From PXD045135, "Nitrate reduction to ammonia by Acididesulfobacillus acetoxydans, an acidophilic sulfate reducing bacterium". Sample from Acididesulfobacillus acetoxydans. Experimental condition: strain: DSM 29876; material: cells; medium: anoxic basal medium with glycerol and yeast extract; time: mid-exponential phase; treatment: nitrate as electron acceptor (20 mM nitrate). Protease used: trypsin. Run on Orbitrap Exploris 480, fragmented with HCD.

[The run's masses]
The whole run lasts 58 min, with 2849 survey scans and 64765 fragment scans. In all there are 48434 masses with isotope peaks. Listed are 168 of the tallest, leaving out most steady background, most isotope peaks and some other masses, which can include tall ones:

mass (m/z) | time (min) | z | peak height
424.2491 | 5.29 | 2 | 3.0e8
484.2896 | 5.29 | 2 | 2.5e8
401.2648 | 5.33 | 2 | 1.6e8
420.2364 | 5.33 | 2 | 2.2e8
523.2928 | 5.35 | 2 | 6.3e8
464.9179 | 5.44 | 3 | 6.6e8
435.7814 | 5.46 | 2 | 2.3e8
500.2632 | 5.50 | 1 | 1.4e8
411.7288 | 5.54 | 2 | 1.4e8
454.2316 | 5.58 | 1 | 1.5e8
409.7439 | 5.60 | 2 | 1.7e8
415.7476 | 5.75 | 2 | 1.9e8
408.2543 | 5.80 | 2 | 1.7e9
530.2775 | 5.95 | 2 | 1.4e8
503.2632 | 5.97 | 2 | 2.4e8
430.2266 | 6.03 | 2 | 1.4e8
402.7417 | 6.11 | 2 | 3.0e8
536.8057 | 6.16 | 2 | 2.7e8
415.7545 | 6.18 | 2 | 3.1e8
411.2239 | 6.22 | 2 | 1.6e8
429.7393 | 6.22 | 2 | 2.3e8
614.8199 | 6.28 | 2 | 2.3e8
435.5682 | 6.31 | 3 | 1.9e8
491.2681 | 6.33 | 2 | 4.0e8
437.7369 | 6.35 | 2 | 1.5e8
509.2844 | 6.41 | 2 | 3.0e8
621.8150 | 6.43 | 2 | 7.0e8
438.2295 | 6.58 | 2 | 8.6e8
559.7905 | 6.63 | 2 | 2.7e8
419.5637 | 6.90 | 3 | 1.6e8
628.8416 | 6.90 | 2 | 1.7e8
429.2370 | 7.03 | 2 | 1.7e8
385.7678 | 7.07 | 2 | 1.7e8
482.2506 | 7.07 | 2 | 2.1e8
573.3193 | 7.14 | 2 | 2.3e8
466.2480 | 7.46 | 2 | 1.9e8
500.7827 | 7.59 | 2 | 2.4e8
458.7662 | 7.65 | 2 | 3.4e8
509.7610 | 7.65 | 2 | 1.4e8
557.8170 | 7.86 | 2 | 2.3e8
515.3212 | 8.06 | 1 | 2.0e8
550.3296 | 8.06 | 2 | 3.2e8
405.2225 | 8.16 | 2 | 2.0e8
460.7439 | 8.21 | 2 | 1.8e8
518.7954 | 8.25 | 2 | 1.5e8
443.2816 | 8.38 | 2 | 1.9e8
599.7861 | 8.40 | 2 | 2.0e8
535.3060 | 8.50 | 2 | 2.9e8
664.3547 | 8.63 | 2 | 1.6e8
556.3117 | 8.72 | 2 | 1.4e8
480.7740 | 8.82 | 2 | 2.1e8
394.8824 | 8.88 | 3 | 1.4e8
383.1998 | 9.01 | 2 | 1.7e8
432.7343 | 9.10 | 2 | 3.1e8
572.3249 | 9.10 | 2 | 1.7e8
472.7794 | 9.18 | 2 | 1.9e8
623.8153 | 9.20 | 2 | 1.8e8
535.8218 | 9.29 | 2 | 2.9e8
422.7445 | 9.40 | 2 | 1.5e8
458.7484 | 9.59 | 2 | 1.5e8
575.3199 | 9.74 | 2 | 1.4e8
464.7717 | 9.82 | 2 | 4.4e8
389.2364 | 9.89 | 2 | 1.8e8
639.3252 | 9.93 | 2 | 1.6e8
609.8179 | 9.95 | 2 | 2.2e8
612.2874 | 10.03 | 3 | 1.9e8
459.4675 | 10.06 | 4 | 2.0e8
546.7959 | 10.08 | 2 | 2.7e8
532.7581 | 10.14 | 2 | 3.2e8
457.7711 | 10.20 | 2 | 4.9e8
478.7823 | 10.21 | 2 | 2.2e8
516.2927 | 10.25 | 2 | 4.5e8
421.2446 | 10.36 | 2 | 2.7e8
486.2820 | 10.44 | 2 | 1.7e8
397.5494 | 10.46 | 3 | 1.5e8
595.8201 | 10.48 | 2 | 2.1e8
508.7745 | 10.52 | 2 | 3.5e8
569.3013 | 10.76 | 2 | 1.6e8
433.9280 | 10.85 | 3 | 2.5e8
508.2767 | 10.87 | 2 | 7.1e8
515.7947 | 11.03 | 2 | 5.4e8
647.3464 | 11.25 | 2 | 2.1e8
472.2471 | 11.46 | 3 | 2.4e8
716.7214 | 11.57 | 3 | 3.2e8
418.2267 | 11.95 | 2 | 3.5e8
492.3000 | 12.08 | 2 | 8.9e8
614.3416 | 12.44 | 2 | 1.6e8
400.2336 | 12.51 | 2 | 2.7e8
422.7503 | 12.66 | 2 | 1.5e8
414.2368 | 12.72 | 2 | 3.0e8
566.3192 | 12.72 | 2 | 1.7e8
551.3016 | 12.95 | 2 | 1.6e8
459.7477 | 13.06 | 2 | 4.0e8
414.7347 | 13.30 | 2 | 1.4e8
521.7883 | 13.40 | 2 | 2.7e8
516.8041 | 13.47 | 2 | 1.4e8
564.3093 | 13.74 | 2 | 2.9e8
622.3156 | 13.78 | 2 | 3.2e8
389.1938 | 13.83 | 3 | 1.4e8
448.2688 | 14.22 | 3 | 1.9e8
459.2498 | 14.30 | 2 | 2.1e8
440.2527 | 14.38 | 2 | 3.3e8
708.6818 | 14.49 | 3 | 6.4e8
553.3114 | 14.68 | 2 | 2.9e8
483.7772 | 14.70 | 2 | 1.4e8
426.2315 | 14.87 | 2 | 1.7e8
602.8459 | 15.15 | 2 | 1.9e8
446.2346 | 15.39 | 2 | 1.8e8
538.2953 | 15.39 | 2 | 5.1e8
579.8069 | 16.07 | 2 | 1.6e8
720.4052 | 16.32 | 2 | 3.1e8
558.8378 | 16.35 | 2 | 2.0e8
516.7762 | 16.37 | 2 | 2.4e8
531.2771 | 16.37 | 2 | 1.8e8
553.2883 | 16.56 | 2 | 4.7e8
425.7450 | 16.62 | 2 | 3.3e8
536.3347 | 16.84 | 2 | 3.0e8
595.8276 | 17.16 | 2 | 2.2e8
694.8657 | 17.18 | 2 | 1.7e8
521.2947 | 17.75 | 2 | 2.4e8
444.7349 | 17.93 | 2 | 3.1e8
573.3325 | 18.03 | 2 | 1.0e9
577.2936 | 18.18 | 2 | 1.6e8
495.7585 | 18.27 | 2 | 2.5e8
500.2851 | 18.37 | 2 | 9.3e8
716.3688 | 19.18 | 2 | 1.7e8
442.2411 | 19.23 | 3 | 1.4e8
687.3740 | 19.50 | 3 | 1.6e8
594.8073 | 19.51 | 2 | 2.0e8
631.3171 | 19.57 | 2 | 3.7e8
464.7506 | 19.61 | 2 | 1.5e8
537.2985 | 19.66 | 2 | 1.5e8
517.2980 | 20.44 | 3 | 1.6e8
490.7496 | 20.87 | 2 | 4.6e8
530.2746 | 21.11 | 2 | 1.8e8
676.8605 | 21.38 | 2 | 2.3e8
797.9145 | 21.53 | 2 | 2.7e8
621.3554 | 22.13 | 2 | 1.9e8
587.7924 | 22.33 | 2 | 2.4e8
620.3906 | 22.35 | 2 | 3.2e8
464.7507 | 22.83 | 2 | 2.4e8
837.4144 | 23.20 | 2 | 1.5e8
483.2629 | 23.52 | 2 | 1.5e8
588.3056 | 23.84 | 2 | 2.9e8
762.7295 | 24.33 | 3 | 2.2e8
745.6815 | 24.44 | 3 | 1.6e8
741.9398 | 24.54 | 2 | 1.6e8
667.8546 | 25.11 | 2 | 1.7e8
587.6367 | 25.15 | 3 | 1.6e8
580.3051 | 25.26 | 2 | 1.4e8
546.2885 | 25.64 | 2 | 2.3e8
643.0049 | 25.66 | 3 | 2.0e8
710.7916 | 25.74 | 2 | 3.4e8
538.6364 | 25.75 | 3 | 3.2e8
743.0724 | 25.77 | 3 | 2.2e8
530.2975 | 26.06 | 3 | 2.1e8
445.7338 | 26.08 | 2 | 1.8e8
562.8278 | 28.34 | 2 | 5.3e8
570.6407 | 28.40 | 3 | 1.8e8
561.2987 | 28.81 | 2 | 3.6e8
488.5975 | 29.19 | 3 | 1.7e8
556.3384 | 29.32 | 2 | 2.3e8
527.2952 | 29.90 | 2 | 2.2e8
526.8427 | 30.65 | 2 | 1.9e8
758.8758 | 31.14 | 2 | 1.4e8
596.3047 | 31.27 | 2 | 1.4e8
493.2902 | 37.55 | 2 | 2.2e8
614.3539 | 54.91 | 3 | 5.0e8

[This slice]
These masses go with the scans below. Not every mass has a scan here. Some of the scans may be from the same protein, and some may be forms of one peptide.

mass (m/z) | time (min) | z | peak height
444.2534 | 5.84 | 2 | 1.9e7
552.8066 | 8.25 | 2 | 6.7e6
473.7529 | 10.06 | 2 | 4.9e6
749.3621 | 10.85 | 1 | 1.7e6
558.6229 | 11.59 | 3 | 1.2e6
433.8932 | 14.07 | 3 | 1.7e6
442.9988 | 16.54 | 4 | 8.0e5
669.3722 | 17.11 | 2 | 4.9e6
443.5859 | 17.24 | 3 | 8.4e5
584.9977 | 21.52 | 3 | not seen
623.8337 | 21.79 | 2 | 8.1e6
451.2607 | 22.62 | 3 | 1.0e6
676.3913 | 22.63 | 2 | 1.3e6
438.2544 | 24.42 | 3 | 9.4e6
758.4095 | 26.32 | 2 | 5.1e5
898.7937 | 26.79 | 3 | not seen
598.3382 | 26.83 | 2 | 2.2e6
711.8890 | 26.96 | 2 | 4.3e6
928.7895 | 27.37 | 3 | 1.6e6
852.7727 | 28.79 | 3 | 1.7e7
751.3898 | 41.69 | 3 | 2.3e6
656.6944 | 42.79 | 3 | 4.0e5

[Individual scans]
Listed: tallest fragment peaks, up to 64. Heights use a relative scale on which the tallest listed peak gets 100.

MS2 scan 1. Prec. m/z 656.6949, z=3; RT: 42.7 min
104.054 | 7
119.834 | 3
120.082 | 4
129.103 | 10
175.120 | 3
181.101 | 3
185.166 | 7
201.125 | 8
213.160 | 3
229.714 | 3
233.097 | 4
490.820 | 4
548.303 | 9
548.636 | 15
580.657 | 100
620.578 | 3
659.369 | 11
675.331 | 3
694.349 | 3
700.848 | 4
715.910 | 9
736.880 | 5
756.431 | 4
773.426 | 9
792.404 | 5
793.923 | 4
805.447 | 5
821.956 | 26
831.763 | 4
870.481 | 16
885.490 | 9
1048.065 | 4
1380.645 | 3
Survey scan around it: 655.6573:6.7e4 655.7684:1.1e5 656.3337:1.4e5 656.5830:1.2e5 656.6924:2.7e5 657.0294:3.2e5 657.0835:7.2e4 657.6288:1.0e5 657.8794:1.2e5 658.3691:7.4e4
Leading candidate: EVPPDIAAEVGAVREFLR (probable)
From: Lactate utilization protein B (DEACI_1100, A0A8S0XVQ3)
Fragment assignments:
m/z 120.082: immonium F
m/z 175.120: y1
m/z 201.125: a2
m/z 548.303: y15 3+
m/z 548.636: y15 3+ 13C
m/z 580.657: y16 3+
m/z 659.369: y12 2+
m/z 715.910: y13 2+
m/z 773.426: y14 2+
m/z 821.956: y15 2+
m/z 870.481: y16 2+

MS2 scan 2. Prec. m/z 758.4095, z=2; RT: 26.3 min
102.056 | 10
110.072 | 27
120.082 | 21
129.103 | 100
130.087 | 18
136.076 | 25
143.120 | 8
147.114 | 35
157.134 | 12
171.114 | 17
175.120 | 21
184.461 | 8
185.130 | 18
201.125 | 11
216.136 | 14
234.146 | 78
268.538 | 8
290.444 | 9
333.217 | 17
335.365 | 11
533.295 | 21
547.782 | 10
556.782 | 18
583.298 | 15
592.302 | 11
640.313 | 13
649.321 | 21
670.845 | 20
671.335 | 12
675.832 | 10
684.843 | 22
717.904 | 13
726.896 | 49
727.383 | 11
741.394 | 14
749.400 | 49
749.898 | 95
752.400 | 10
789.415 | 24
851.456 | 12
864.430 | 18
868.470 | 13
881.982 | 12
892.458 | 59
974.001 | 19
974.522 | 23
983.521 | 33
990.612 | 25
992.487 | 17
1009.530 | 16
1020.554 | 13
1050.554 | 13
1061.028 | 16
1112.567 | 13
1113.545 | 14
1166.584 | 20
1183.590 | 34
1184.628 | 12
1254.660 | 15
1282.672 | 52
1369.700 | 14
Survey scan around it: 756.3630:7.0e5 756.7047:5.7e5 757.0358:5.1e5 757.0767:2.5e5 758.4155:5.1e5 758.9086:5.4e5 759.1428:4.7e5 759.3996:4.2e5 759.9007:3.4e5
Leading candidate: QEIDRILDEAVSK (probable)
From: Selenocysteine-specific elongation factor (DEACI_0437, A0A8S0W1S3)
Fragment assignments:
m/z 102.056: immonium E
m/z 129.103: y1-H2O
m/z 130.087: y1-NH3
m/z 143.120: internal AV-CO
m/z 147.114: y1
m/z 171.114: internal AV
m/z 216.136: y2-H2O
m/z 234.146: y2
m/z 333.217: y3
m/z 533.295: y5
m/z 547.782: b9-H2O 2+
m/z 556.782: b9 2+
m/z 583.298: b10-H2O 2+
m/z 592.302: b10 2+
m/z 749.400: parent-H2O 2+
m/z 749.898: parent-NH3 2+
m/z 851.456: b7-NH3
m/z 983.521: b8
m/z 1112.567: b9
m/z 1166.584: b10-NH3
m/z 1183.590: b10
m/z 1282.672: b11
m/z 1369.700: b12

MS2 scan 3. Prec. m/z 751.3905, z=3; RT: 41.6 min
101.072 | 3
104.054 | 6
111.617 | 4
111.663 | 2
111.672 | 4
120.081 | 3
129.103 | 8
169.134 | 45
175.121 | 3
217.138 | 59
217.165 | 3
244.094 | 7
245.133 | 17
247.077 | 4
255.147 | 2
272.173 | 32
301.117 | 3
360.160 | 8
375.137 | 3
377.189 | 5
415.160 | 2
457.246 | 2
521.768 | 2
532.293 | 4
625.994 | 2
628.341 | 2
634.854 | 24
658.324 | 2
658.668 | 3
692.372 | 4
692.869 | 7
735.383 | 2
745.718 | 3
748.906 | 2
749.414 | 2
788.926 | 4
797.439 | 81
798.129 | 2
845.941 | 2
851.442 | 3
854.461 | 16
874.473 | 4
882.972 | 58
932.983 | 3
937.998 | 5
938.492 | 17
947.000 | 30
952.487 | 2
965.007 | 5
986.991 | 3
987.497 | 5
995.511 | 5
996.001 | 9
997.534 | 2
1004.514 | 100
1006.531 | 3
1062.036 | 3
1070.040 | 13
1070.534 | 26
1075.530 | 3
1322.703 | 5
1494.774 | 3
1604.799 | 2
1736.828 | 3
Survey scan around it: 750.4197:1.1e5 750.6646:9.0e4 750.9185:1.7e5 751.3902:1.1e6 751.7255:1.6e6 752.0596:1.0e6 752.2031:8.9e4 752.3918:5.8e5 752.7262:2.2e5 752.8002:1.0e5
Leading candidate: LMDQGNPLDLLERELNEPR (confident)
From: Selenocysteine-specific elongation factor (DEACI_0437, A0A8S0W1S3)
Fragment assignments:
m/z 101.072: immonium Q
m/z 104.054: immonium M
m/z 175.121: y1
m/z 217.138: a2
m/z 244.094: internal DQ
m/z 245.133: b2
m/z 247.077: internal MD
m/z 255.147: y2-NH3
m/z 272.173: y2
m/z 301.117: internal DQG
m/z 360.160: b3
m/z 375.137: internal MDQ
m/z 415.160: internal DQGN
m/z 457.246: y7 2+
m/z 521.768: y8 2+
m/z 628.341: y5
m/z 634.854: y10 2+
m/z 692.372: y11 2+
m/z 745.718: parent-NH3 3+
m/z 748.906: y12 2+
m/z 749.414: y12 2+ 13C
m/z 788.926: y13-NH3 2+
m/z 797.439: y13 2+
m/z 845.941: y14-NH3 2+
m/z 854.461: y14 2+
m/z 882.972: y15 2+
m/z 937.998: y16-H2O 2+
m/z 938.492: y16-NH3 2+
m/z 947.000: y16 2+
m/z 995.511: y17-H2O 2+
m/z 996.001: y17-NH3 2+
m/z 1004.514: y17 2+
m/z 1070.040: y18 2+
m/z 1070.534: y18 2+ 13C

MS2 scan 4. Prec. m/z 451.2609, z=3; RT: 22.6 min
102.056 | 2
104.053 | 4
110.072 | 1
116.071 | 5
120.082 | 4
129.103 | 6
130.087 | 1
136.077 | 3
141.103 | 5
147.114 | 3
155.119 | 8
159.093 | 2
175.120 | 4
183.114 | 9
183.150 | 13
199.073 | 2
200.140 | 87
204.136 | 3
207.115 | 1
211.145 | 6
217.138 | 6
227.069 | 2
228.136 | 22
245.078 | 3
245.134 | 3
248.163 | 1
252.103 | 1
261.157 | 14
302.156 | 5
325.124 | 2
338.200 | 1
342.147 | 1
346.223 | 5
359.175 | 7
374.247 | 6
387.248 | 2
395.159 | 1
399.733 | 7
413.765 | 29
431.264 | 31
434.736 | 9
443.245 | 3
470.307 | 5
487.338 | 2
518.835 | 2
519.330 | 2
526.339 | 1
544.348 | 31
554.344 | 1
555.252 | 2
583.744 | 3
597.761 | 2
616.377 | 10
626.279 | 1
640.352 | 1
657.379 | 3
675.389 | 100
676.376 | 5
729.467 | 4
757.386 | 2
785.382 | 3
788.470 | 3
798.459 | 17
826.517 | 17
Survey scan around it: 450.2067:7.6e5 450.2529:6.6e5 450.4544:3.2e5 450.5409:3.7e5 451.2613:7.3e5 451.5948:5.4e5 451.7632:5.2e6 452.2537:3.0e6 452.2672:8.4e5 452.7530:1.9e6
Leading candidate: EDAPLPIELAKR (confident)
From: Selenocysteine-specific elongation factor (DEACI_0437, A0A8S0W1S3)
Fragment assignments:
m/z 102.056: a1
m/z 175.120: y1
m/z 227.069: b2-H2O
m/z 245.078: b2
m/z 346.223: y9 3+
m/z 374.247: y3
m/z 395.159: b4-H2O
m/z 413.765: y7 2+
m/z 470.307: y8 2+
m/z 487.338: y4
m/z 518.835: y9 2+
m/z 554.344: y10 2+
m/z 616.377: y5
m/z 729.467: y6
m/z 826.517: y7
Likely interfering peptide: NIMIGLGGK, charge 2, m/z 451.76; its peaks: y1 147.114, y2 204.136, b2 228.136, y3 261.157, b3 359.175, y5 431.264, y6 544.348, y7 675.389, y8 788.470

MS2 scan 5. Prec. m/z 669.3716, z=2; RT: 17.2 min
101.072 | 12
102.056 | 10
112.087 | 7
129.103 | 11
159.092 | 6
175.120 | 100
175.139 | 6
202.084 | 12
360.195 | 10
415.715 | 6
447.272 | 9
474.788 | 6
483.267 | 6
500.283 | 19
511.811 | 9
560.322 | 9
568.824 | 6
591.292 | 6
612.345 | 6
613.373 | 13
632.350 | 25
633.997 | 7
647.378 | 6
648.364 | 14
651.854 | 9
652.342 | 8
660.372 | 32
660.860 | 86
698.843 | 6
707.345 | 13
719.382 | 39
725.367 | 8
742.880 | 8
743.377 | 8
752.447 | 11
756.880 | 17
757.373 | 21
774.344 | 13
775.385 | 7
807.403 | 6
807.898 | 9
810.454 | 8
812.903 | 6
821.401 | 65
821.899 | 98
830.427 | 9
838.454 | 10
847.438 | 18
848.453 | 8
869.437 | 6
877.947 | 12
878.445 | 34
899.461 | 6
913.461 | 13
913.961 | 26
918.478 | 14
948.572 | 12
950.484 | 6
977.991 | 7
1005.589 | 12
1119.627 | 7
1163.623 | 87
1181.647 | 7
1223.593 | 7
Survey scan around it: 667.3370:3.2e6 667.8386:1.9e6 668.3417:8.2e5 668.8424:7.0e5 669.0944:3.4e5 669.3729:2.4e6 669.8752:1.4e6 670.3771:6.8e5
Leading candidate: NSNGPVRLPLDR (confident)
From: Selenocysteine-specific elongation factor (DEACI_0437, A0A8S0W1S3)
Fragment assignments:
m/z 112.087: immonium R-NH3
m/z 175.120: y1
m/z 202.084: b2
m/z 474.788: y8-NH3 2+
m/z 500.283: y4
m/z 511.811: y9 2+
m/z 560.322: y10-NH3 2+
m/z 568.824: y10 2+
m/z 612.345: y11 2+
m/z 613.373: y5
m/z 660.372: parent-H2O 2+
m/z 660.860: parent-NH3 2+
m/z 707.345: b7-H2O
m/z 725.367: b7
m/z 752.447: y6-NH3
m/z 838.454: b8
m/z 918.478: b9-NH3
m/z 948.572: y8-NH3
m/z 1005.589: y9-NH3
m/z 1119.627: y10-NH3
m/z 1163.623: b11
Likely interfering peptide: NGRTETDGRPELSVEIAQSGQSGRK, charge 4, m/z 668.84; its peaks: y4 447.272, y6 632.350, y7 719.382, b7 774.344, y8 847.438

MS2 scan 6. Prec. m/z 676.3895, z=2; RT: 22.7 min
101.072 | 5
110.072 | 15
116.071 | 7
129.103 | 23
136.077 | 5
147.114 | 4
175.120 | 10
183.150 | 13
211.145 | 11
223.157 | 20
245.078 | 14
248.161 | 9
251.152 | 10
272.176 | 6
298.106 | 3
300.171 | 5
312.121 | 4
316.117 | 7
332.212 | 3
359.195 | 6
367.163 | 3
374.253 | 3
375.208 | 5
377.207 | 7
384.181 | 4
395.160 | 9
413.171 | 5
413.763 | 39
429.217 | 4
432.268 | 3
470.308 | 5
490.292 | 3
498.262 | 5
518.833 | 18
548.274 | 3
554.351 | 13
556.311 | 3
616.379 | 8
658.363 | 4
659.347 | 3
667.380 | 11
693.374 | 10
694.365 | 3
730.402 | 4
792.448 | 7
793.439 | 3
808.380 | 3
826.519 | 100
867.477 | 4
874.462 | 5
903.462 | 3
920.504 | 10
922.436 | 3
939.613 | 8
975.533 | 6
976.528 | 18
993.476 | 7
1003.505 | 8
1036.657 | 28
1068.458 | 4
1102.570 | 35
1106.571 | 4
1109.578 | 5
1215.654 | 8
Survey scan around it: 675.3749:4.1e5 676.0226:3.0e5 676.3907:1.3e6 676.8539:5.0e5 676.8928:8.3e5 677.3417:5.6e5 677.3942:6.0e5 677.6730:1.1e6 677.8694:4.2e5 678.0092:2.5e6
The same neutral mass as scan 4, in a different charge state and at about the same time. The peaks in common include scan 4's y1, y3, y5, y7, y7 2+, y8 2+, y9 2+ and y10 2+.
Leading candidate: EDAPLPIELAKR (confident)
From: Selenocysteine-specific elongation factor (DEACI_0437, A0A8S0W1S3)
Fragment assignments:
m/z 175.120: y1
m/z 183.150: internal PL-CO
m/z 211.145: internal PL
m/z 245.078: b2
m/z 298.106: b3-H2O
m/z 316.117: b3
m/z 374.253: y3
m/z 395.160: b4-H2O
m/z 413.171: b4
m/z 413.763: y7 2+
m/z 470.308: y8 2+
m/z 518.833: y9 2+
m/z 554.351: y10 2+
m/z 616.379: y5
m/z 667.380: parent-H2O 2+
m/z 826.519: y7
m/z 939.613: y8
m/z 1036.657: y9
Likely interfering peptide: KTAATDGYNAIQVGFGEKR, charge 3, m/z 676.02; its peaks: y6 693.374, y8 920.504, b9 922.436, b10 993.476

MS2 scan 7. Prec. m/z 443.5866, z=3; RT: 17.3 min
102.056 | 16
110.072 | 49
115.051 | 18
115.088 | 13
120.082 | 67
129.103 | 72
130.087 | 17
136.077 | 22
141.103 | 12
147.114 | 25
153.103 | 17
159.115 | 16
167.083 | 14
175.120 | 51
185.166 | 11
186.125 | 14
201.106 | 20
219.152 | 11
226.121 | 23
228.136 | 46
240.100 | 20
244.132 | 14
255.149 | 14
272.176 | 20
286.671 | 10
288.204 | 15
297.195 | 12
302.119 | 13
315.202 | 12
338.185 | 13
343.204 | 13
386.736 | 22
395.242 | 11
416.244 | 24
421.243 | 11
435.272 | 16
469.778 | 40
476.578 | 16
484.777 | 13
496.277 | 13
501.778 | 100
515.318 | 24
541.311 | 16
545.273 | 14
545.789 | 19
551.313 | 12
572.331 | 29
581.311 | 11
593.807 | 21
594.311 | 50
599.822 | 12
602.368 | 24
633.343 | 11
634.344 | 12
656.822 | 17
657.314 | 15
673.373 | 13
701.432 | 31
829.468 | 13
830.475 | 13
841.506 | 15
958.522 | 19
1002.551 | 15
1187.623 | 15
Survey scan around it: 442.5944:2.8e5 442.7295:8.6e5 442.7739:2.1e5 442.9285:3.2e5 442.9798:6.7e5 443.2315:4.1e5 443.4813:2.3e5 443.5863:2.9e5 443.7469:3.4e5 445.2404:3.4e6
Leading candidate: INVPGM[Oxidation]VGELRK (probable)
From: Lactate utilization protein B (DEACI_1100, A0A8S0XVQ3)
Fragment assignments:
m/z 102.056: immonium E
m/z 129.103: y1-H2O
m/z 130.087: y1-NH3
m/z 147.114: y1
m/z 228.136: b2
m/z 302.119: internal PGM[Oxidation]
m/z 469.778: y9-CH4SO 2+
m/z 501.778: y9 2+
m/z 551.313: y10 2+
m/z 599.822: y11-NH3 2+
m/z 602.368: y5
m/z 701.432: y6
m/z 1002.551: y9

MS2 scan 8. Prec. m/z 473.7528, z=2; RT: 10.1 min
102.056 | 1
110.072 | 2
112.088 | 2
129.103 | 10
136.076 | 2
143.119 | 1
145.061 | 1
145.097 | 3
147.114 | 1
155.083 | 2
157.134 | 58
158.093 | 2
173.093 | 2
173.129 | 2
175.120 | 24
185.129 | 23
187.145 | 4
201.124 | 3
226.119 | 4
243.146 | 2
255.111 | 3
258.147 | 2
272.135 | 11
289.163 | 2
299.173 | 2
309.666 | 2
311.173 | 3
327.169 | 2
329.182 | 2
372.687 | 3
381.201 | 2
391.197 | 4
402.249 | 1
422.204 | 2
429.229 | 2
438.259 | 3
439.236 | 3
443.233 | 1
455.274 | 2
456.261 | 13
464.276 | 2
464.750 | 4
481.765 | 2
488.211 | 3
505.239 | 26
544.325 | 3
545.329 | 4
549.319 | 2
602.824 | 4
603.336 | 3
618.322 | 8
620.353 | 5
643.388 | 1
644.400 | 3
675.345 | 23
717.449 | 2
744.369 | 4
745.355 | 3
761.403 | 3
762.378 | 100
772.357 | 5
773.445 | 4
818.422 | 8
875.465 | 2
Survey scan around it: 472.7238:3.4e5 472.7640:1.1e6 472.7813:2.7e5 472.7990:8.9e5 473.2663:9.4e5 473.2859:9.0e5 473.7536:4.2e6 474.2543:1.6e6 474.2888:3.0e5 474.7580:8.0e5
Leading candidate: ALSGINTDR (confident)
From: Selenocysteine-specific elongation factor (DEACI_0437, A0A8S0W1S3)
Fragment assignments:
m/z 112.088: immonium R-NH3
m/z 145.061: internal SG
m/z 157.134: a2
m/z 158.093: y1-NH3
m/z 173.129: internal LS-CO
m/z 175.120: y1
m/z 185.129: b2
m/z 201.124: internal LS
m/z 258.147: internal LSG
m/z 272.135: y2-H2O
m/z 309.666: y5 2+
m/z 311.173: b4-H2O
m/z 329.182: b4
m/z 372.687: y7-H2O 2+
m/z 391.197: y3
m/z 429.229: y8-H2O 2+
m/z 464.750: parent-H2O 2+
m/z 488.211: y4-NH3
m/z 505.239: y4
m/z 618.322: y5
m/z 675.345: y6
m/z 744.369: y7-H2O
m/z 745.355: y7-NH3
m/z 762.378: y7
m/z 875.465: y8

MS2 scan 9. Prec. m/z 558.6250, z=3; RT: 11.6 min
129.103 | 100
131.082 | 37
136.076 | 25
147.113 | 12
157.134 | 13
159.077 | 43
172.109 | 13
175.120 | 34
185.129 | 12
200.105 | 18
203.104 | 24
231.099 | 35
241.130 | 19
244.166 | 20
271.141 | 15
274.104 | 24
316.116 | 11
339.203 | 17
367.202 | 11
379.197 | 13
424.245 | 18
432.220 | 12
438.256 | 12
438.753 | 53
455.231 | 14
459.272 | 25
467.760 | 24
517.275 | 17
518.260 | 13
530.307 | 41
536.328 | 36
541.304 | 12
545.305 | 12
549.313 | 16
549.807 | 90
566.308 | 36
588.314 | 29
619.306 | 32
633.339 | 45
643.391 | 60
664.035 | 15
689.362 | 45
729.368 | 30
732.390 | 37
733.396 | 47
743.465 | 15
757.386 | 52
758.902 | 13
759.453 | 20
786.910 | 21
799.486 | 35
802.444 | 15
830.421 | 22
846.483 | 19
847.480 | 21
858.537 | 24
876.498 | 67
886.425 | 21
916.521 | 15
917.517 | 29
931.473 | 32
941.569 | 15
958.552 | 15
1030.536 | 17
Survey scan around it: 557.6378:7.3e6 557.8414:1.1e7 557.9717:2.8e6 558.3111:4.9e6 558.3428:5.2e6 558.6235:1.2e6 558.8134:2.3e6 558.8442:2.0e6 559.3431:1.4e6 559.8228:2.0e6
Leading candidate: TGDIEKVTTYGAHGPK (confident)
From: Lactate utilization protein B (DEACI_1100, A0A8S0XVQ3)
Fragment assignments:
m/z 129.103: y1-H2O
m/z 131.082: a2
m/z 136.076: immonium Y
m/z 147.113: y1
m/z 159.077: b2
m/z 244.166: y2
m/z 274.104: b3
m/z 566.308: y6
m/z 729.368: y7
m/z 786.910: y15 2+
m/z 830.421: y8
m/z 931.473: y9
m/z 1030.536: y10
Likely interfering peptide: TEEPDLGEAR, charge 2, m/z 558.76; its peaks: y1 175.120, b2 231.099, y4 432.220, y5 545.305, y7 757.386, y8 886.425

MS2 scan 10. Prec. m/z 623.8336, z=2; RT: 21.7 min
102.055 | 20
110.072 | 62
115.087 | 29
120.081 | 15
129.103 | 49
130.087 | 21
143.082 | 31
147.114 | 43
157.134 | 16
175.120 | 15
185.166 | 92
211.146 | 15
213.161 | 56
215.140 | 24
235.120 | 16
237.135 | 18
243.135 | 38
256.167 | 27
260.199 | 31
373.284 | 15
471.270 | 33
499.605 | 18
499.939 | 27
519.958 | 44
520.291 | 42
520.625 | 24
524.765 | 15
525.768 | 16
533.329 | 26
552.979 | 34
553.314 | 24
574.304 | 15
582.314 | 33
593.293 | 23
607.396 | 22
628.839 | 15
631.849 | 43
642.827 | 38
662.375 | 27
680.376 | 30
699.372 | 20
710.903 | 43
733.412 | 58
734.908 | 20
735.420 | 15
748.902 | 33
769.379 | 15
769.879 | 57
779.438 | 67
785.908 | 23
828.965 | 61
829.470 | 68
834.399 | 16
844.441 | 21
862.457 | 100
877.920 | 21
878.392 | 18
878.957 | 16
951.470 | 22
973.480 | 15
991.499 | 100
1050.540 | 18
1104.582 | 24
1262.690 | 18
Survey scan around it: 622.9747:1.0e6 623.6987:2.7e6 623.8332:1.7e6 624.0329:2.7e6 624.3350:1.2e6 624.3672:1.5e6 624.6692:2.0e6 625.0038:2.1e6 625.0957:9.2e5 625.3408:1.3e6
Leading candidate: AALEEAESSLVK (confident)
From: Selenocysteine-specific elongation factor (DEACI_0437, A0A8S0W1S3)
Fragment assignments:
m/z 102.055: immonium E
m/z 115.087: a2
m/z 129.103: y1-H2O
m/z 130.087: y1-NH3
m/z 143.082: b2
m/z 147.114: y1
m/z 256.167: b3
m/z 533.329: y5
m/z 662.375: y6
m/z 733.412: y7
m/z 844.441: y8-H2O
m/z 862.457: y8
m/z 973.480: y9-H2O
m/z 991.499: y9
m/z 1104.582: y10

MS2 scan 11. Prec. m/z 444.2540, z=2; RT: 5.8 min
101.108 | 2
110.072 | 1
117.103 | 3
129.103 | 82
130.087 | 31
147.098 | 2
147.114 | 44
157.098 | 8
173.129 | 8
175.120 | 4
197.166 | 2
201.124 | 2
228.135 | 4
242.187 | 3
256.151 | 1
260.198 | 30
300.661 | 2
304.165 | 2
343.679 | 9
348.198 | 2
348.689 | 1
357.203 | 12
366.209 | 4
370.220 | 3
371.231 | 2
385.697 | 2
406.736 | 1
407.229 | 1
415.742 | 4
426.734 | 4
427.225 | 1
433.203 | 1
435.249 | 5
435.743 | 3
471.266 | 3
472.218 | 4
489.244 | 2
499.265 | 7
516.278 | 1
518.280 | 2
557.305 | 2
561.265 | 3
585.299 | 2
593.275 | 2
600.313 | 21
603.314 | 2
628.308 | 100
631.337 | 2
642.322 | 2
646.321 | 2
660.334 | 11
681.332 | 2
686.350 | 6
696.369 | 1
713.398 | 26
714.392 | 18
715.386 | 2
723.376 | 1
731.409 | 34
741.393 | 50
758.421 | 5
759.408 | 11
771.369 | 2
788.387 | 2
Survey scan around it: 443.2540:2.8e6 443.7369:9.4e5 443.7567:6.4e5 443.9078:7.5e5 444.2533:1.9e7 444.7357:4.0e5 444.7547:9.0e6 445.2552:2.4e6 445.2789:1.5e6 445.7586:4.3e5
Leading candidate: GVGREELK (confident)
From: Selenocysteine-specific elongation factor (DEACI_0437, A0A8S0W1S3)
Fragment assignments:
m/z 101.108: immonium K
m/z 129.103: a2
m/z 130.087: y1-NH3
m/z 147.114: y1
m/z 157.098: b2
m/z 242.187: y2-H2O
m/z 260.198: y2
m/z 357.203: y6-H2O 2+
m/z 366.209: y6 2+
m/z 370.220: b4
m/z 371.231: y3-H2O
m/z 406.736: y7-H2O 2+
m/z 407.229: y7-NH3 2+
m/z 415.742: y7 2+
m/z 435.249: parent-H2O 2+
m/z 435.743: parent-NH3 2+
m/z 471.266: a5
m/z 472.218: internal GREE
m/z 499.265: b5
m/z 518.280: y4
m/z 600.313: a6
m/z 628.308: b6
m/z 713.398: y6-H2O
m/z 723.376: b7-H2O
m/z 731.409: y6
m/z 741.393: b7

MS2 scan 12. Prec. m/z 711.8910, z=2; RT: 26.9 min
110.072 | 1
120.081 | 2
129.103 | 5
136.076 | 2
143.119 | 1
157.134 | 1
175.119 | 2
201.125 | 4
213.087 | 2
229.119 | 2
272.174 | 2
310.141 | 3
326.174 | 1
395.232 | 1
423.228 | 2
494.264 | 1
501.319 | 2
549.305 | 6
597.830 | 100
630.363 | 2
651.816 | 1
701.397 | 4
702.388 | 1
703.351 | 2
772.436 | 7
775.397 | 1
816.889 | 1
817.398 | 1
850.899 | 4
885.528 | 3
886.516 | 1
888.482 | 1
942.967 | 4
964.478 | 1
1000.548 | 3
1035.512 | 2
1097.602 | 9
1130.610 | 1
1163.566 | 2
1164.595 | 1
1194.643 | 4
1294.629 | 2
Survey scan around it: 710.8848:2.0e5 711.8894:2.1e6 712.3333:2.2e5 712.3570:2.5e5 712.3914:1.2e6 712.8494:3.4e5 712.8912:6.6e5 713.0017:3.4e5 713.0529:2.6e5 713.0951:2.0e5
Compared with scan 1, the neutral mass is about 545.30 Da lighter. The peaks in common include scan 1's y1. Moved by the same mass, divided by the ion's charge: that scan's y15 2+ to 549.305 (y11 2+ here), y16 2+ to 597.830 (y12 2+ here).
Leading candidate: EVPPDIAAEVGAVR (confident)
From: Lactate utilization protein B (DEACI_1100, A0A8S0XVQ3)
Fragment assignments:
m/z 175.119: y1
m/z 201.125: a2
m/z 213.087: internal PD
m/z 229.119: b2
m/z 310.141: internal PPD
m/z 326.174: b3
m/z 395.232: a4
m/z 423.228: b4
m/z 494.264: internal PPDIA
m/z 501.319: y5
m/z 549.305: y11 2+
m/z 597.830: y12 2+
m/z 630.363: y6
m/z 701.397: y7
m/z 772.436: y8
m/z 775.397: b8-H2O
m/z 885.528: y9
m/z 1000.548: y10
m/z 1097.602: y11
m/z 1194.643: y12

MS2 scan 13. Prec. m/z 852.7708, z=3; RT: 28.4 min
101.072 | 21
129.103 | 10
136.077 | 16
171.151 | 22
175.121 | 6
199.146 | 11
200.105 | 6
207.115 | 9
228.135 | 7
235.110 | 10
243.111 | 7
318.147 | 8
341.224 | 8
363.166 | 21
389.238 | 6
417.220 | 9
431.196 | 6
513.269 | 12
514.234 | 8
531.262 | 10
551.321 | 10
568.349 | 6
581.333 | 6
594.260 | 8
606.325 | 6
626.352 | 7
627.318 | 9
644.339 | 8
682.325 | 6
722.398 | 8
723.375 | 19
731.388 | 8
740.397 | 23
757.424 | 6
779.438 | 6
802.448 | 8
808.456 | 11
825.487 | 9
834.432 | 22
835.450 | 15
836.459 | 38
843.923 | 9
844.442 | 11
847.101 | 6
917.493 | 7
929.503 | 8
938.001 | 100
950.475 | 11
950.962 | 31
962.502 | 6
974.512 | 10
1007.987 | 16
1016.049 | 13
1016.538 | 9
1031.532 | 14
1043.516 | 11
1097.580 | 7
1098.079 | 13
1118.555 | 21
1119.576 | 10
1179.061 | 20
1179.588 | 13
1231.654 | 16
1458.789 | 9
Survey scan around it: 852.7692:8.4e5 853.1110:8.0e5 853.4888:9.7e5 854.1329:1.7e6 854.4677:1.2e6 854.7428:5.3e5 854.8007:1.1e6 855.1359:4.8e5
Leading candidate: YAQYGVPGYVNIISGPSKTGDIEK (probable)
From: Lactate utilization protein B (DEACI_1100, A0A8S0XVQ3)
Fragment assignments:
m/z 101.072: immonium Q
m/z 129.103: y1-H2O
m/z 136.077: immonium Y
m/z 207.115: a2
m/z 235.110: b2
m/z 318.147: internal PGY
m/z 363.166: b3
m/z 389.238: y3
m/z 531.262: internal PGYVN
m/z 644.339: y6-H2O
m/z 682.325: b6
m/z 779.438: y15 2+
m/z 847.101: parent-NH3 3+
m/z 929.503: y18-NH3 2+
m/z 938.001: y18 2+
m/z 974.512: y9
m/z 1016.049: y20 2+
m/z 1031.532: y10
m/z 1097.580: y21 2+
m/z 1098.079: y21 2+ 13C
m/z 1118.555: y11
m/z 1231.654: y12
m/z 1458.789: y14

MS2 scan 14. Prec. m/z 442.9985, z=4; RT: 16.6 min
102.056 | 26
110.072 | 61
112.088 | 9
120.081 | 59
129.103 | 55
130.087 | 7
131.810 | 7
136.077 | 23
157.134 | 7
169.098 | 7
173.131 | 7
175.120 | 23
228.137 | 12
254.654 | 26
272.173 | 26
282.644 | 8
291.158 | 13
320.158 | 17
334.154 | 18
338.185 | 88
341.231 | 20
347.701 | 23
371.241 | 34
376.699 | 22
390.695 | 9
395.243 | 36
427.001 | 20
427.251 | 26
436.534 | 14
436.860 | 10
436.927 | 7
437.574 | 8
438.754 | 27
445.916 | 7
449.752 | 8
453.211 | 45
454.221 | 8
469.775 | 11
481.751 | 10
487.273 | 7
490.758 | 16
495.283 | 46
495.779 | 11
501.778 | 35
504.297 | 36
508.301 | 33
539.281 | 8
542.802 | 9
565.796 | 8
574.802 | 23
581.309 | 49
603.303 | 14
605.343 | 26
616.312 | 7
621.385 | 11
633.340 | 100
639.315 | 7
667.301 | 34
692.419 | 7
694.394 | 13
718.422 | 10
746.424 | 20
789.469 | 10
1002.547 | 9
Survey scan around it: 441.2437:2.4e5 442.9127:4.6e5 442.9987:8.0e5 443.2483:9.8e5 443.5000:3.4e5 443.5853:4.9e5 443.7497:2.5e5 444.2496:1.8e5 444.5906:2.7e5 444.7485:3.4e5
Leading candidate: ERPM[Oxidation]HILSPAIHVPR (confident)
From: Lactate utilization protein B (DEACI_1100, A0A8S0XVQ3)
Fragment assignments:
m/z 102.056: a1
m/z 110.072: immonium H
m/z 112.088: immonium R-NH3
m/z 175.120: y1
m/z 254.654: y4 2+
m/z 272.173: y2
m/z 334.154: b5 2+
m/z 371.241: y3
m/z 390.695: b6 2+
m/z 395.243: y7 2+
m/z 427.001: parent-CH4SO 4+
m/z 427.251: parent-CH4SO 4+ 13C
m/z 438.754: y8 2+
m/z 481.751: b8-H2O 2+
m/z 490.758: b8 2+
m/z 495.283: y13 3+
m/z 508.301: y4
m/z 539.281: b9 2+
m/z 565.796: b10-H2O 2+
m/z 574.802: b10 2+
m/z 603.303: b5-CH4SO
m/z 621.385: y5
m/z 667.301: b5
m/z 692.419: y6
m/z 789.469: y7
Likely interfering peptide: RLAYEIKDYR, charge 3, m/z 442.91; its peaks: y2 338.185, b3 341.231, y3 453.211, b4 504.297, y4 581.309, b5 633.340, y5 694.394, b6 746.424

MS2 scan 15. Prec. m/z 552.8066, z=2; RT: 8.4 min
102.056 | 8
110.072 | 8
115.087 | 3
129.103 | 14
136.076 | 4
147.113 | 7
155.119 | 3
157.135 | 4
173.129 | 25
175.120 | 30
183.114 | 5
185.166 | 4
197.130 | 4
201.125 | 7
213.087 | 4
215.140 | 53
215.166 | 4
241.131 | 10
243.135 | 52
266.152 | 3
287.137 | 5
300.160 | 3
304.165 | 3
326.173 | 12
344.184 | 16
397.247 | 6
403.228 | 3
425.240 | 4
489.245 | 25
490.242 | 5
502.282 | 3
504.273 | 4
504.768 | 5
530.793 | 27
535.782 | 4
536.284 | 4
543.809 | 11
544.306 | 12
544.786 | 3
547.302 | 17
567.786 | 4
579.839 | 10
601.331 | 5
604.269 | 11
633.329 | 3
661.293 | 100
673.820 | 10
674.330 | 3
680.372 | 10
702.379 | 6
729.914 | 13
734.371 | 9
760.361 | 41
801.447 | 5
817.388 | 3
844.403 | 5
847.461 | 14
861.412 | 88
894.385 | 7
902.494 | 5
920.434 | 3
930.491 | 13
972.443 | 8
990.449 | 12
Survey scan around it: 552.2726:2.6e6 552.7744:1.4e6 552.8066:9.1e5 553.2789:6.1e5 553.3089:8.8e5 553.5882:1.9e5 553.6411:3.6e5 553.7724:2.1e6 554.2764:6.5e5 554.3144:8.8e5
Leading candidate: TRLTETVER (confident)
From: Selenocysteine-specific elongation factor (DEACI_0437, A0A8S0W1S3)
Fragment assignments:
m/z 102.056: immonium E
m/z 175.120: y1
m/z 241.131: b2-NH3
m/z 287.137: y2-NH3
m/z 304.165: y2
m/z 403.228: y3
m/z 502.282: y8 2+
m/z 504.273: y4
m/z 543.809: parent-H2O 2+
m/z 544.306: parent-H2O 2+ 13C
m/z 601.331: b5
m/z 633.329: y5
m/z 702.379: b6
m/z 734.371: y6
m/z 801.447: b7
m/z 847.461: y7
m/z 902.494: a8
m/z 930.491: b8
Likely interfering peptide: LETVGDNAER, charge 2, m/z 552.27; its peaks: b2 243.135, b3 344.184, y4 489.245, y5 604.269, y6 661.293, y7 760.361, y8 861.412, y9 990.449

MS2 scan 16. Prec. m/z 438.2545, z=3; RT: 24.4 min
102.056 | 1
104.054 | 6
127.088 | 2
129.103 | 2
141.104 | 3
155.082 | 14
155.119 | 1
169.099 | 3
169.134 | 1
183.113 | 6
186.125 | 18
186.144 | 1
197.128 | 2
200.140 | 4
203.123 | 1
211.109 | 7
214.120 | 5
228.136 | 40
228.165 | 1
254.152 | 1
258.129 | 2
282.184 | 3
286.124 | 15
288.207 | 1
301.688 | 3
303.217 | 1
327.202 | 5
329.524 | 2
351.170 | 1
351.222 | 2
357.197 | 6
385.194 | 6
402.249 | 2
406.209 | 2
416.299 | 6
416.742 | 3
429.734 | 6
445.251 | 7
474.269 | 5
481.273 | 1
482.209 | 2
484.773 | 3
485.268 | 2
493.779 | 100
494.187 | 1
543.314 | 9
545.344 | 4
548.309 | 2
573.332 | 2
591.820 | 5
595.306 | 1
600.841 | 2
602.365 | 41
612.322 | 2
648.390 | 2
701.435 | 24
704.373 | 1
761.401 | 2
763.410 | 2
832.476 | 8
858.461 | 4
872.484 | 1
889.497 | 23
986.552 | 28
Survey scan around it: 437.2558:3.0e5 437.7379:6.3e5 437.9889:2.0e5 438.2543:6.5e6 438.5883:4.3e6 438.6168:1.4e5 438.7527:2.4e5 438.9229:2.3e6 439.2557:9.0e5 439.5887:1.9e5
Compared with scan 7, the neutral mass is about 16.00 Da lighter. Recurring here: scan 7's b2, y5 and y6. Moved by the same mass, divided by the ion's charge: scan 7's y9 to 986.552, y9 2+ to 493.779, y10 2+ to 543.314.
Leading candidate: INVPGMVGELRK (confident)
From: Lactate utilization protein B (DEACI_1100, A0A8S0XVQ3)
Fragment assignments:
m/z 102.056: immonium E
m/z 104.054: immonium M
m/z 127.088: internal PG-CO
m/z 129.103: y1-H2O
m/z 155.082: internal PG
m/z 169.134: internal VP-CO
m/z 186.125: internal NV-CO
m/z 197.128: internal VP
m/z 200.140: a2
m/z 211.109: b2-NH3
m/z 214.120: internal NV
m/z 228.136: b2
m/z 254.152: internal VPG
m/z 286.124: internal PGM
m/z 301.688: y5 2+
m/z 303.217: y2
m/z 327.202: b3
m/z 329.524: y9 3+
m/z 351.222: y6 2+
m/z 385.194: internal VPGM
m/z 416.299: y3
m/z 416.742: y7 2+
m/z 445.251: y8 2+
m/z 484.773: y9-H2O 2+
m/z 485.268: y9-NH3 2+
m/z 493.779: y9 2+
m/z 543.314: y10 2+
m/z 545.344: y4
m/z 591.820: y11-NH3 2+
m/z 602.365: y5
m/z 612.322: b6
m/z 701.435: y6
m/z 832.476: y7
m/z 889.497: y8
m/z 986.552: y9

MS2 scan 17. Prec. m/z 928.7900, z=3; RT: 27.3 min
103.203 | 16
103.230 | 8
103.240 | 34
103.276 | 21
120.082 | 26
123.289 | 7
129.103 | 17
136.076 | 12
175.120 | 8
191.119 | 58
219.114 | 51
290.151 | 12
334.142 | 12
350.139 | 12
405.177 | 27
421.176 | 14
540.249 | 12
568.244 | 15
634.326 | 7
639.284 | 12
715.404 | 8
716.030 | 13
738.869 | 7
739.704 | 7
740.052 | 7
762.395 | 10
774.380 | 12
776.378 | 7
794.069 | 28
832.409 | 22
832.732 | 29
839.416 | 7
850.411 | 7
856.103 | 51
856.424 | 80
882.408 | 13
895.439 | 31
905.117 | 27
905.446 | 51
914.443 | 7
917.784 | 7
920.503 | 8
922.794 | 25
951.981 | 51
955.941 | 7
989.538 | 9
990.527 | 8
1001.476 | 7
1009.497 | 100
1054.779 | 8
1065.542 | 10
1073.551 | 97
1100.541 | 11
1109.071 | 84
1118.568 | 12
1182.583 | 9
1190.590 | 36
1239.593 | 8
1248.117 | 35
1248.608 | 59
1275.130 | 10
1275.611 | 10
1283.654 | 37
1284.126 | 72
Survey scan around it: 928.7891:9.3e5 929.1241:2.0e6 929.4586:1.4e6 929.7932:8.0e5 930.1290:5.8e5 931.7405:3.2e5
Leading candidate: AFADYAKDLNQASRDENIQK[Acetyl]AMSR (confident)
From: Lactate utilization protein B (DEACI_1100, A0A8S0XVQ3)
Fragment assignments:
m/z 120.082: immonium F
m/z 136.076: immonium Y
m/z 175.120: y1
m/z 191.119: a2
m/z 219.114: b2
m/z 290.151: b3
m/z 334.142: internal FAD
m/z 350.139: internal ADY
m/z 405.177: b4
m/z 421.176: internal ADYA
m/z 540.249: a5
m/z 568.244: b5
m/z 634.326: y5
m/z 639.284: b6
m/z 738.869: y12 2+
m/z 762.395: y6
m/z 774.380: y13 2+
m/z 776.378: b14 2+
m/z 832.409: y21 3+
m/z 882.408: b8
m/z 895.439: y15 2+
m/z 922.794: parent-H2O 3+
m/z 951.981: y16 2+
m/z 989.538: y8
m/z 1009.497: y17 2+
m/z 1073.551: y18 2+
m/z 1100.541: y9-H2O
m/z 1109.071: y19 2+
m/z 1118.568: y9
m/z 1190.590: y20 2+
m/z 1239.593: y21-NH3 2+
m/z 1248.117: y21 2+
m/z 1275.130: y22-NH3 2+

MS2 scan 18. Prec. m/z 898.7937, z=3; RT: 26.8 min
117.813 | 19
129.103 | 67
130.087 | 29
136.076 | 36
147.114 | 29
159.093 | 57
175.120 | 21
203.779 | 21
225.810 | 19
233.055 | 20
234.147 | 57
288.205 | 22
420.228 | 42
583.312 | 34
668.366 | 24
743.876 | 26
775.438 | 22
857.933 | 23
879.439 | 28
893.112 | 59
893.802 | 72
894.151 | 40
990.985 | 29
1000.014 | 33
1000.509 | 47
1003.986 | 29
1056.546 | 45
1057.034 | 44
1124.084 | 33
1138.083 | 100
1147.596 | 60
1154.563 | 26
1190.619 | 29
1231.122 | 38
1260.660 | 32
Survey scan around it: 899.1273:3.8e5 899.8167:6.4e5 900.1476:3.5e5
Leading candidate: SLREQERLEESQLNGQTLYWSK (possible)
From: Selenocysteine-specific elongation factor (DEACI_0437, A0A8S0W1S3), if the peptide is right
Fragment assignments:
m/z 129.103: y1-H2O
m/z 130.087: y1-NH3
m/z 136.076: immonium Y
m/z 147.114: y1
m/z 159.093: immonium W
m/z 234.147: y2
m/z 420.228: y3
m/z 893.112: parent-NH3 3+
m/z 1000.014: b17 2+
m/z 1000.509: b17 2+ 13C
m/z 1056.546: b18 2+
m/z 1138.083: b19 2+
m/z 1231.122: b20 2+

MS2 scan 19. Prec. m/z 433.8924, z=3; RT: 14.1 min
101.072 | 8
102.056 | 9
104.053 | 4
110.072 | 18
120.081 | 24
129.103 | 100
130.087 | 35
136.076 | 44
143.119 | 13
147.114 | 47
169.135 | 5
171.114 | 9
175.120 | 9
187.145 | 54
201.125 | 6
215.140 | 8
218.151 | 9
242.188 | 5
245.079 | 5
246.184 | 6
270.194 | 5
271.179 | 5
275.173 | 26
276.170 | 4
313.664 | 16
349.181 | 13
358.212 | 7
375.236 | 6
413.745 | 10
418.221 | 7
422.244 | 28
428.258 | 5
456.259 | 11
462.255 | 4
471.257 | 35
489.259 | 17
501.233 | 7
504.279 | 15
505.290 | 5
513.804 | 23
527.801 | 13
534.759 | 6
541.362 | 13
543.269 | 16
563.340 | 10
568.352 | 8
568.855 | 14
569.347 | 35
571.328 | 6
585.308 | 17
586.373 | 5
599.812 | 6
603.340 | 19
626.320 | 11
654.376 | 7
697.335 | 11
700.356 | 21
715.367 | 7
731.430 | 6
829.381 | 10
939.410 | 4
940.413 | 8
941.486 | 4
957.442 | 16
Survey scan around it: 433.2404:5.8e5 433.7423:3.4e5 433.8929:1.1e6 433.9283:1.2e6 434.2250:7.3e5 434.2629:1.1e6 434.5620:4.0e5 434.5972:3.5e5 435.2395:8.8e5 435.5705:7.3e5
Leading candidate: TLKQEDYFGAK (confident)
From: CobQ/CobB/MinD/ParA nucleotide binding domain protein (DEACI_4122, A0A8S0WAB2)
Fragment assignments:
m/z 101.072: immonium Q
m/z 102.056: immonium E
m/z 120.081: immonium F
m/z 129.103: y1-H2O
m/z 130.087: y1-NH3
m/z 136.076: immonium Y
m/z 147.114: y1
m/z 187.145: a2
m/z 201.125: y2-NH3
m/z 215.140: b2
m/z 218.151: y2
m/z 242.188: internal LK
m/z 245.079: internal ED
m/z 275.173: y3
m/z 349.181: b6-H2O 2+
m/z 422.244: y4
m/z 501.233: internal KQED
m/z 534.759: y9-NH3 2+
m/z 543.269: y9 2+
m/z 585.308: y5
m/z 599.812: y10 2+
m/z 715.367: b6
m/z 829.381: y7
m/z 940.413: y8-NH3
m/z 957.442: y8
Likely interfering peptide: IREGLKEDIVK, charge 3, m/z 433.93; its peaks: y2 246.184, b2 270.194, b4 456.259, b5 569.347, y5 603.340, y6 731.430

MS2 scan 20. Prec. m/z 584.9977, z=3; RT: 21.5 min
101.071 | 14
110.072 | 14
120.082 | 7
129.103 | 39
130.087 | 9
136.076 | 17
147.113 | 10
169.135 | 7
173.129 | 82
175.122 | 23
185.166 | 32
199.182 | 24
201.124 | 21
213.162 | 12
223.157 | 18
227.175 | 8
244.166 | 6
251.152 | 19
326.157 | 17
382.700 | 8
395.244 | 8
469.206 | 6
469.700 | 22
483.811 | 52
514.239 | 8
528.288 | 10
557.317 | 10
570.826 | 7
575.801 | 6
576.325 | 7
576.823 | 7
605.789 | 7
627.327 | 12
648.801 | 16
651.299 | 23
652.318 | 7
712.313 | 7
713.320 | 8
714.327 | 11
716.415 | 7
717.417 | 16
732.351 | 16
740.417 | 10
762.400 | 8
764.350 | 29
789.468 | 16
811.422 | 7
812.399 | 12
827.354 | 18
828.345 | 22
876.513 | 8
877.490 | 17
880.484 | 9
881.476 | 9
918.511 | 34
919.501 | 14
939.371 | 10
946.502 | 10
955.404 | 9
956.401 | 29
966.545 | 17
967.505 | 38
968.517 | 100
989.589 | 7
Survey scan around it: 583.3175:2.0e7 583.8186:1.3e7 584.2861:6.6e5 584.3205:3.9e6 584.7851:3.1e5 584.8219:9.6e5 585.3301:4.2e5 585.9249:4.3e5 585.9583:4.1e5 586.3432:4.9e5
Relative to scan 14, this peptide measures about 15.99 Da lighter. Shared peaks include that scan's y1, y7 and y7 2+. Shifted by that mass, divided by the ion's charge: scan 14's b5 to 651.299, b5 2+ to 326.157, b6 2+ to 382.700.
Leading candidate: ERPMHILSPAIHVPR (probable)
From: Lactate utilization protein B (DEACI_1100, A0A8S0XVQ3)
Fragment assignments:
m/z 110.072: immonium H
m/z 175.122: y1
m/z 326.157: b5 2+
m/z 382.700: b6 2+
m/z 395.244: y7 2+
m/z 514.239: b4
m/z 651.299: b5
m/z 789.468: y7
m/z 876.513: y8
m/z 946.502: b8-H2O
m/z 989.589: y9

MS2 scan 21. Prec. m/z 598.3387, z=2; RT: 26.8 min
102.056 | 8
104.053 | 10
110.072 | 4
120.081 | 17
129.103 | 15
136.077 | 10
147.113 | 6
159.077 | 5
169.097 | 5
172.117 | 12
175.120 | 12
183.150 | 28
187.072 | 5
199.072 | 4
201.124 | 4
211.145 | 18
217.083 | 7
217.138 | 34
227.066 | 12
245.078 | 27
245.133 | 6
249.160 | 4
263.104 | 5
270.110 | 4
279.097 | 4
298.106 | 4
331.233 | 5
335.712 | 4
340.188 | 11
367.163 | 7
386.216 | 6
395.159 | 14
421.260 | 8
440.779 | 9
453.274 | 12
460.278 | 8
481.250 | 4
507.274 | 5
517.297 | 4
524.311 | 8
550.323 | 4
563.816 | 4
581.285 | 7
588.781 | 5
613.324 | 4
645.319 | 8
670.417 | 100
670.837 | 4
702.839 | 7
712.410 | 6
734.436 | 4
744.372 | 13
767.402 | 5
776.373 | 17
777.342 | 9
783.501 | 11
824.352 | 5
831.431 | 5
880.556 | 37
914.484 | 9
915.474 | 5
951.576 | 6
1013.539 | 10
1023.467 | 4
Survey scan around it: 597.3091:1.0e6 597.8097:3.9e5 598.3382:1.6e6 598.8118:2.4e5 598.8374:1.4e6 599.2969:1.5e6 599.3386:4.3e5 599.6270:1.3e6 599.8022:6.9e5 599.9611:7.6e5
Against scan 4, this peptide measures about 156.10 Da lighter. The peaks in common include that scan's b2. Moved by the same mass, divided by the ion's charge: that scan's y4 to 331.233 (y3 here), y5 to 460.278 (y4 here), y7 to 670.417 (y6 here), y7 2+ to 335.712 (y6 2+ here), y9 2+ to 440.779 (y8 2+ here).
Leading candidate: EDAPLPIELAK (confident)
From: Selenocysteine-specific elongation factor (DEACI_0437, A0A8S0W1S3)
Fragment assignments:
m/z 102.056: a1
m/z 129.103: y1-H2O
m/z 147.113: y1
m/z 201.124: y2-NH3
m/z 217.083: a2
m/z 227.066: b2-H2O
m/z 245.078: b2
m/z 298.106: b3-H2O
m/z 331.233: y3
m/z 335.712: y6 2+
m/z 340.188: internal PIE
m/z 395.159: b4-H2O
m/z 440.779: y8 2+
m/z 453.274: internal LPIE
m/z 460.278: y4
m/z 524.311: internal PIELA
m/z 550.323: internal PLPIE
m/z 670.417: y6
m/z 783.501: y7
m/z 880.556: y8

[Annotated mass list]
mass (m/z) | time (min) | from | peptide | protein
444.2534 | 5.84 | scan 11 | GVGREELK | Selenocysteine-specific elongation factor (A0A8S0W1S3)
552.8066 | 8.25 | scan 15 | TRLTETVER | Selenocysteine-specific elongation factor (A0A8S0W1S3)
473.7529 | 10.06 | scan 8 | ALSGINTDR | Selenocysteine-specific elongation factor (A0A8S0W1S3)
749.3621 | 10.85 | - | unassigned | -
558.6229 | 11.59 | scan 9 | TGDIEKVTTYGAHGPK | Lactate utilization protein B (A0A8S0XVQ3)
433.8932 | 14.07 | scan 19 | TLKQEDYFGAK | CobQ/CobB/MinD/ParA nucleotide binding domain protein (A0A8S0WAB2)
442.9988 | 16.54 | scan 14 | ERPM[Oxidation]HILSPAIHVPR | Lactate utilization protein B (A0A8S0XVQ3)
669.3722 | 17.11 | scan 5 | NSNGPVRLPLDR | Selenocysteine-specific elongation factor (A0A8S0W1S3)
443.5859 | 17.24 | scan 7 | INVPGM[Oxidation]VGELRK | Lactate utilization protein B (A0A8S0XVQ3)
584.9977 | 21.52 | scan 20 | ERPMHILSPAIHVPR | Lactate utilization protein B (A0A8S0XVQ3)
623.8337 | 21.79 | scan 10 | AALEEAESSLVK | Selenocysteine-specific elongation factor (A0A8S0W1S3)
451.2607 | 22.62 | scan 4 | EDAPLPIELAKR | Selenocysteine-specific elongation factor (A0A8S0W1S3)
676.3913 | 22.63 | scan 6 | EDAPLPIELAKR | Selenocysteine-specific elongation factor (A0A8S0W1S3)
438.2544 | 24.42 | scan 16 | INVPGMVGELRK | Lactate utilization protein B (A0A8S0XVQ3)
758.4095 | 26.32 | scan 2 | QEIDRILDEAVSK | Selenocysteine-specific elongation factor (A0A8S0W1S3)
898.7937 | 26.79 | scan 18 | SLREQERLEESQLNGQTLYWSK (uncertain) | Selenocysteine-specific elongation factor (A0A8S0W1S3), if the peptide is right
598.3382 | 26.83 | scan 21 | EDAPLPIELAK | Selenocysteine-specific elongation factor (A0A8S0W1S3)
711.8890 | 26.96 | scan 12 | EVPPDIAAEVGAVR | Lactate utilization protein B (A0A8S0XVQ3)
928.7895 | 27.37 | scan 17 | AFADYAKDLNQASRDENIQK[Acetyl]AMSR | Lactate utilization protein B (A0A8S0XVQ3)
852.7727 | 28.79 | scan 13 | YAQYGVPGYVNIISGPSKTGDIEK | Lactate utilization protein B (A0A8S0XVQ3)
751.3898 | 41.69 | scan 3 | LMDQGNPLDLLERELNEPR | Selenocysteine-specific elongation factor (A0A8S0W1S3)
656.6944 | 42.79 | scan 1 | EVPPDIAAEVGAVREFLR | Lactate utilization protein B (A0A8S0XVQ3)

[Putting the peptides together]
- Scans 1, 7, 9, 12, 13, 14, 16, 17 and 20: 7 peptides of Lactate utilization protein B (DEACI_1100, A0A8S0XVQ3). These scans cover residues 8-31, 148-162, 176-193, 261-294 and 384-395 of its 424 residues.
- Scans 2, 3, 4, 5, 6, 8, 10, 11, 15 and 21: 9 peptides of Selenocysteine-specific elongation factor (DEACI_0437, A0A8S0W1S3). These scans cover residues 24-32, 164-188, 376-394, 445-453, 463-470, 506-517 and 573-584 of its 631 residues. Scan 18 may belong here too.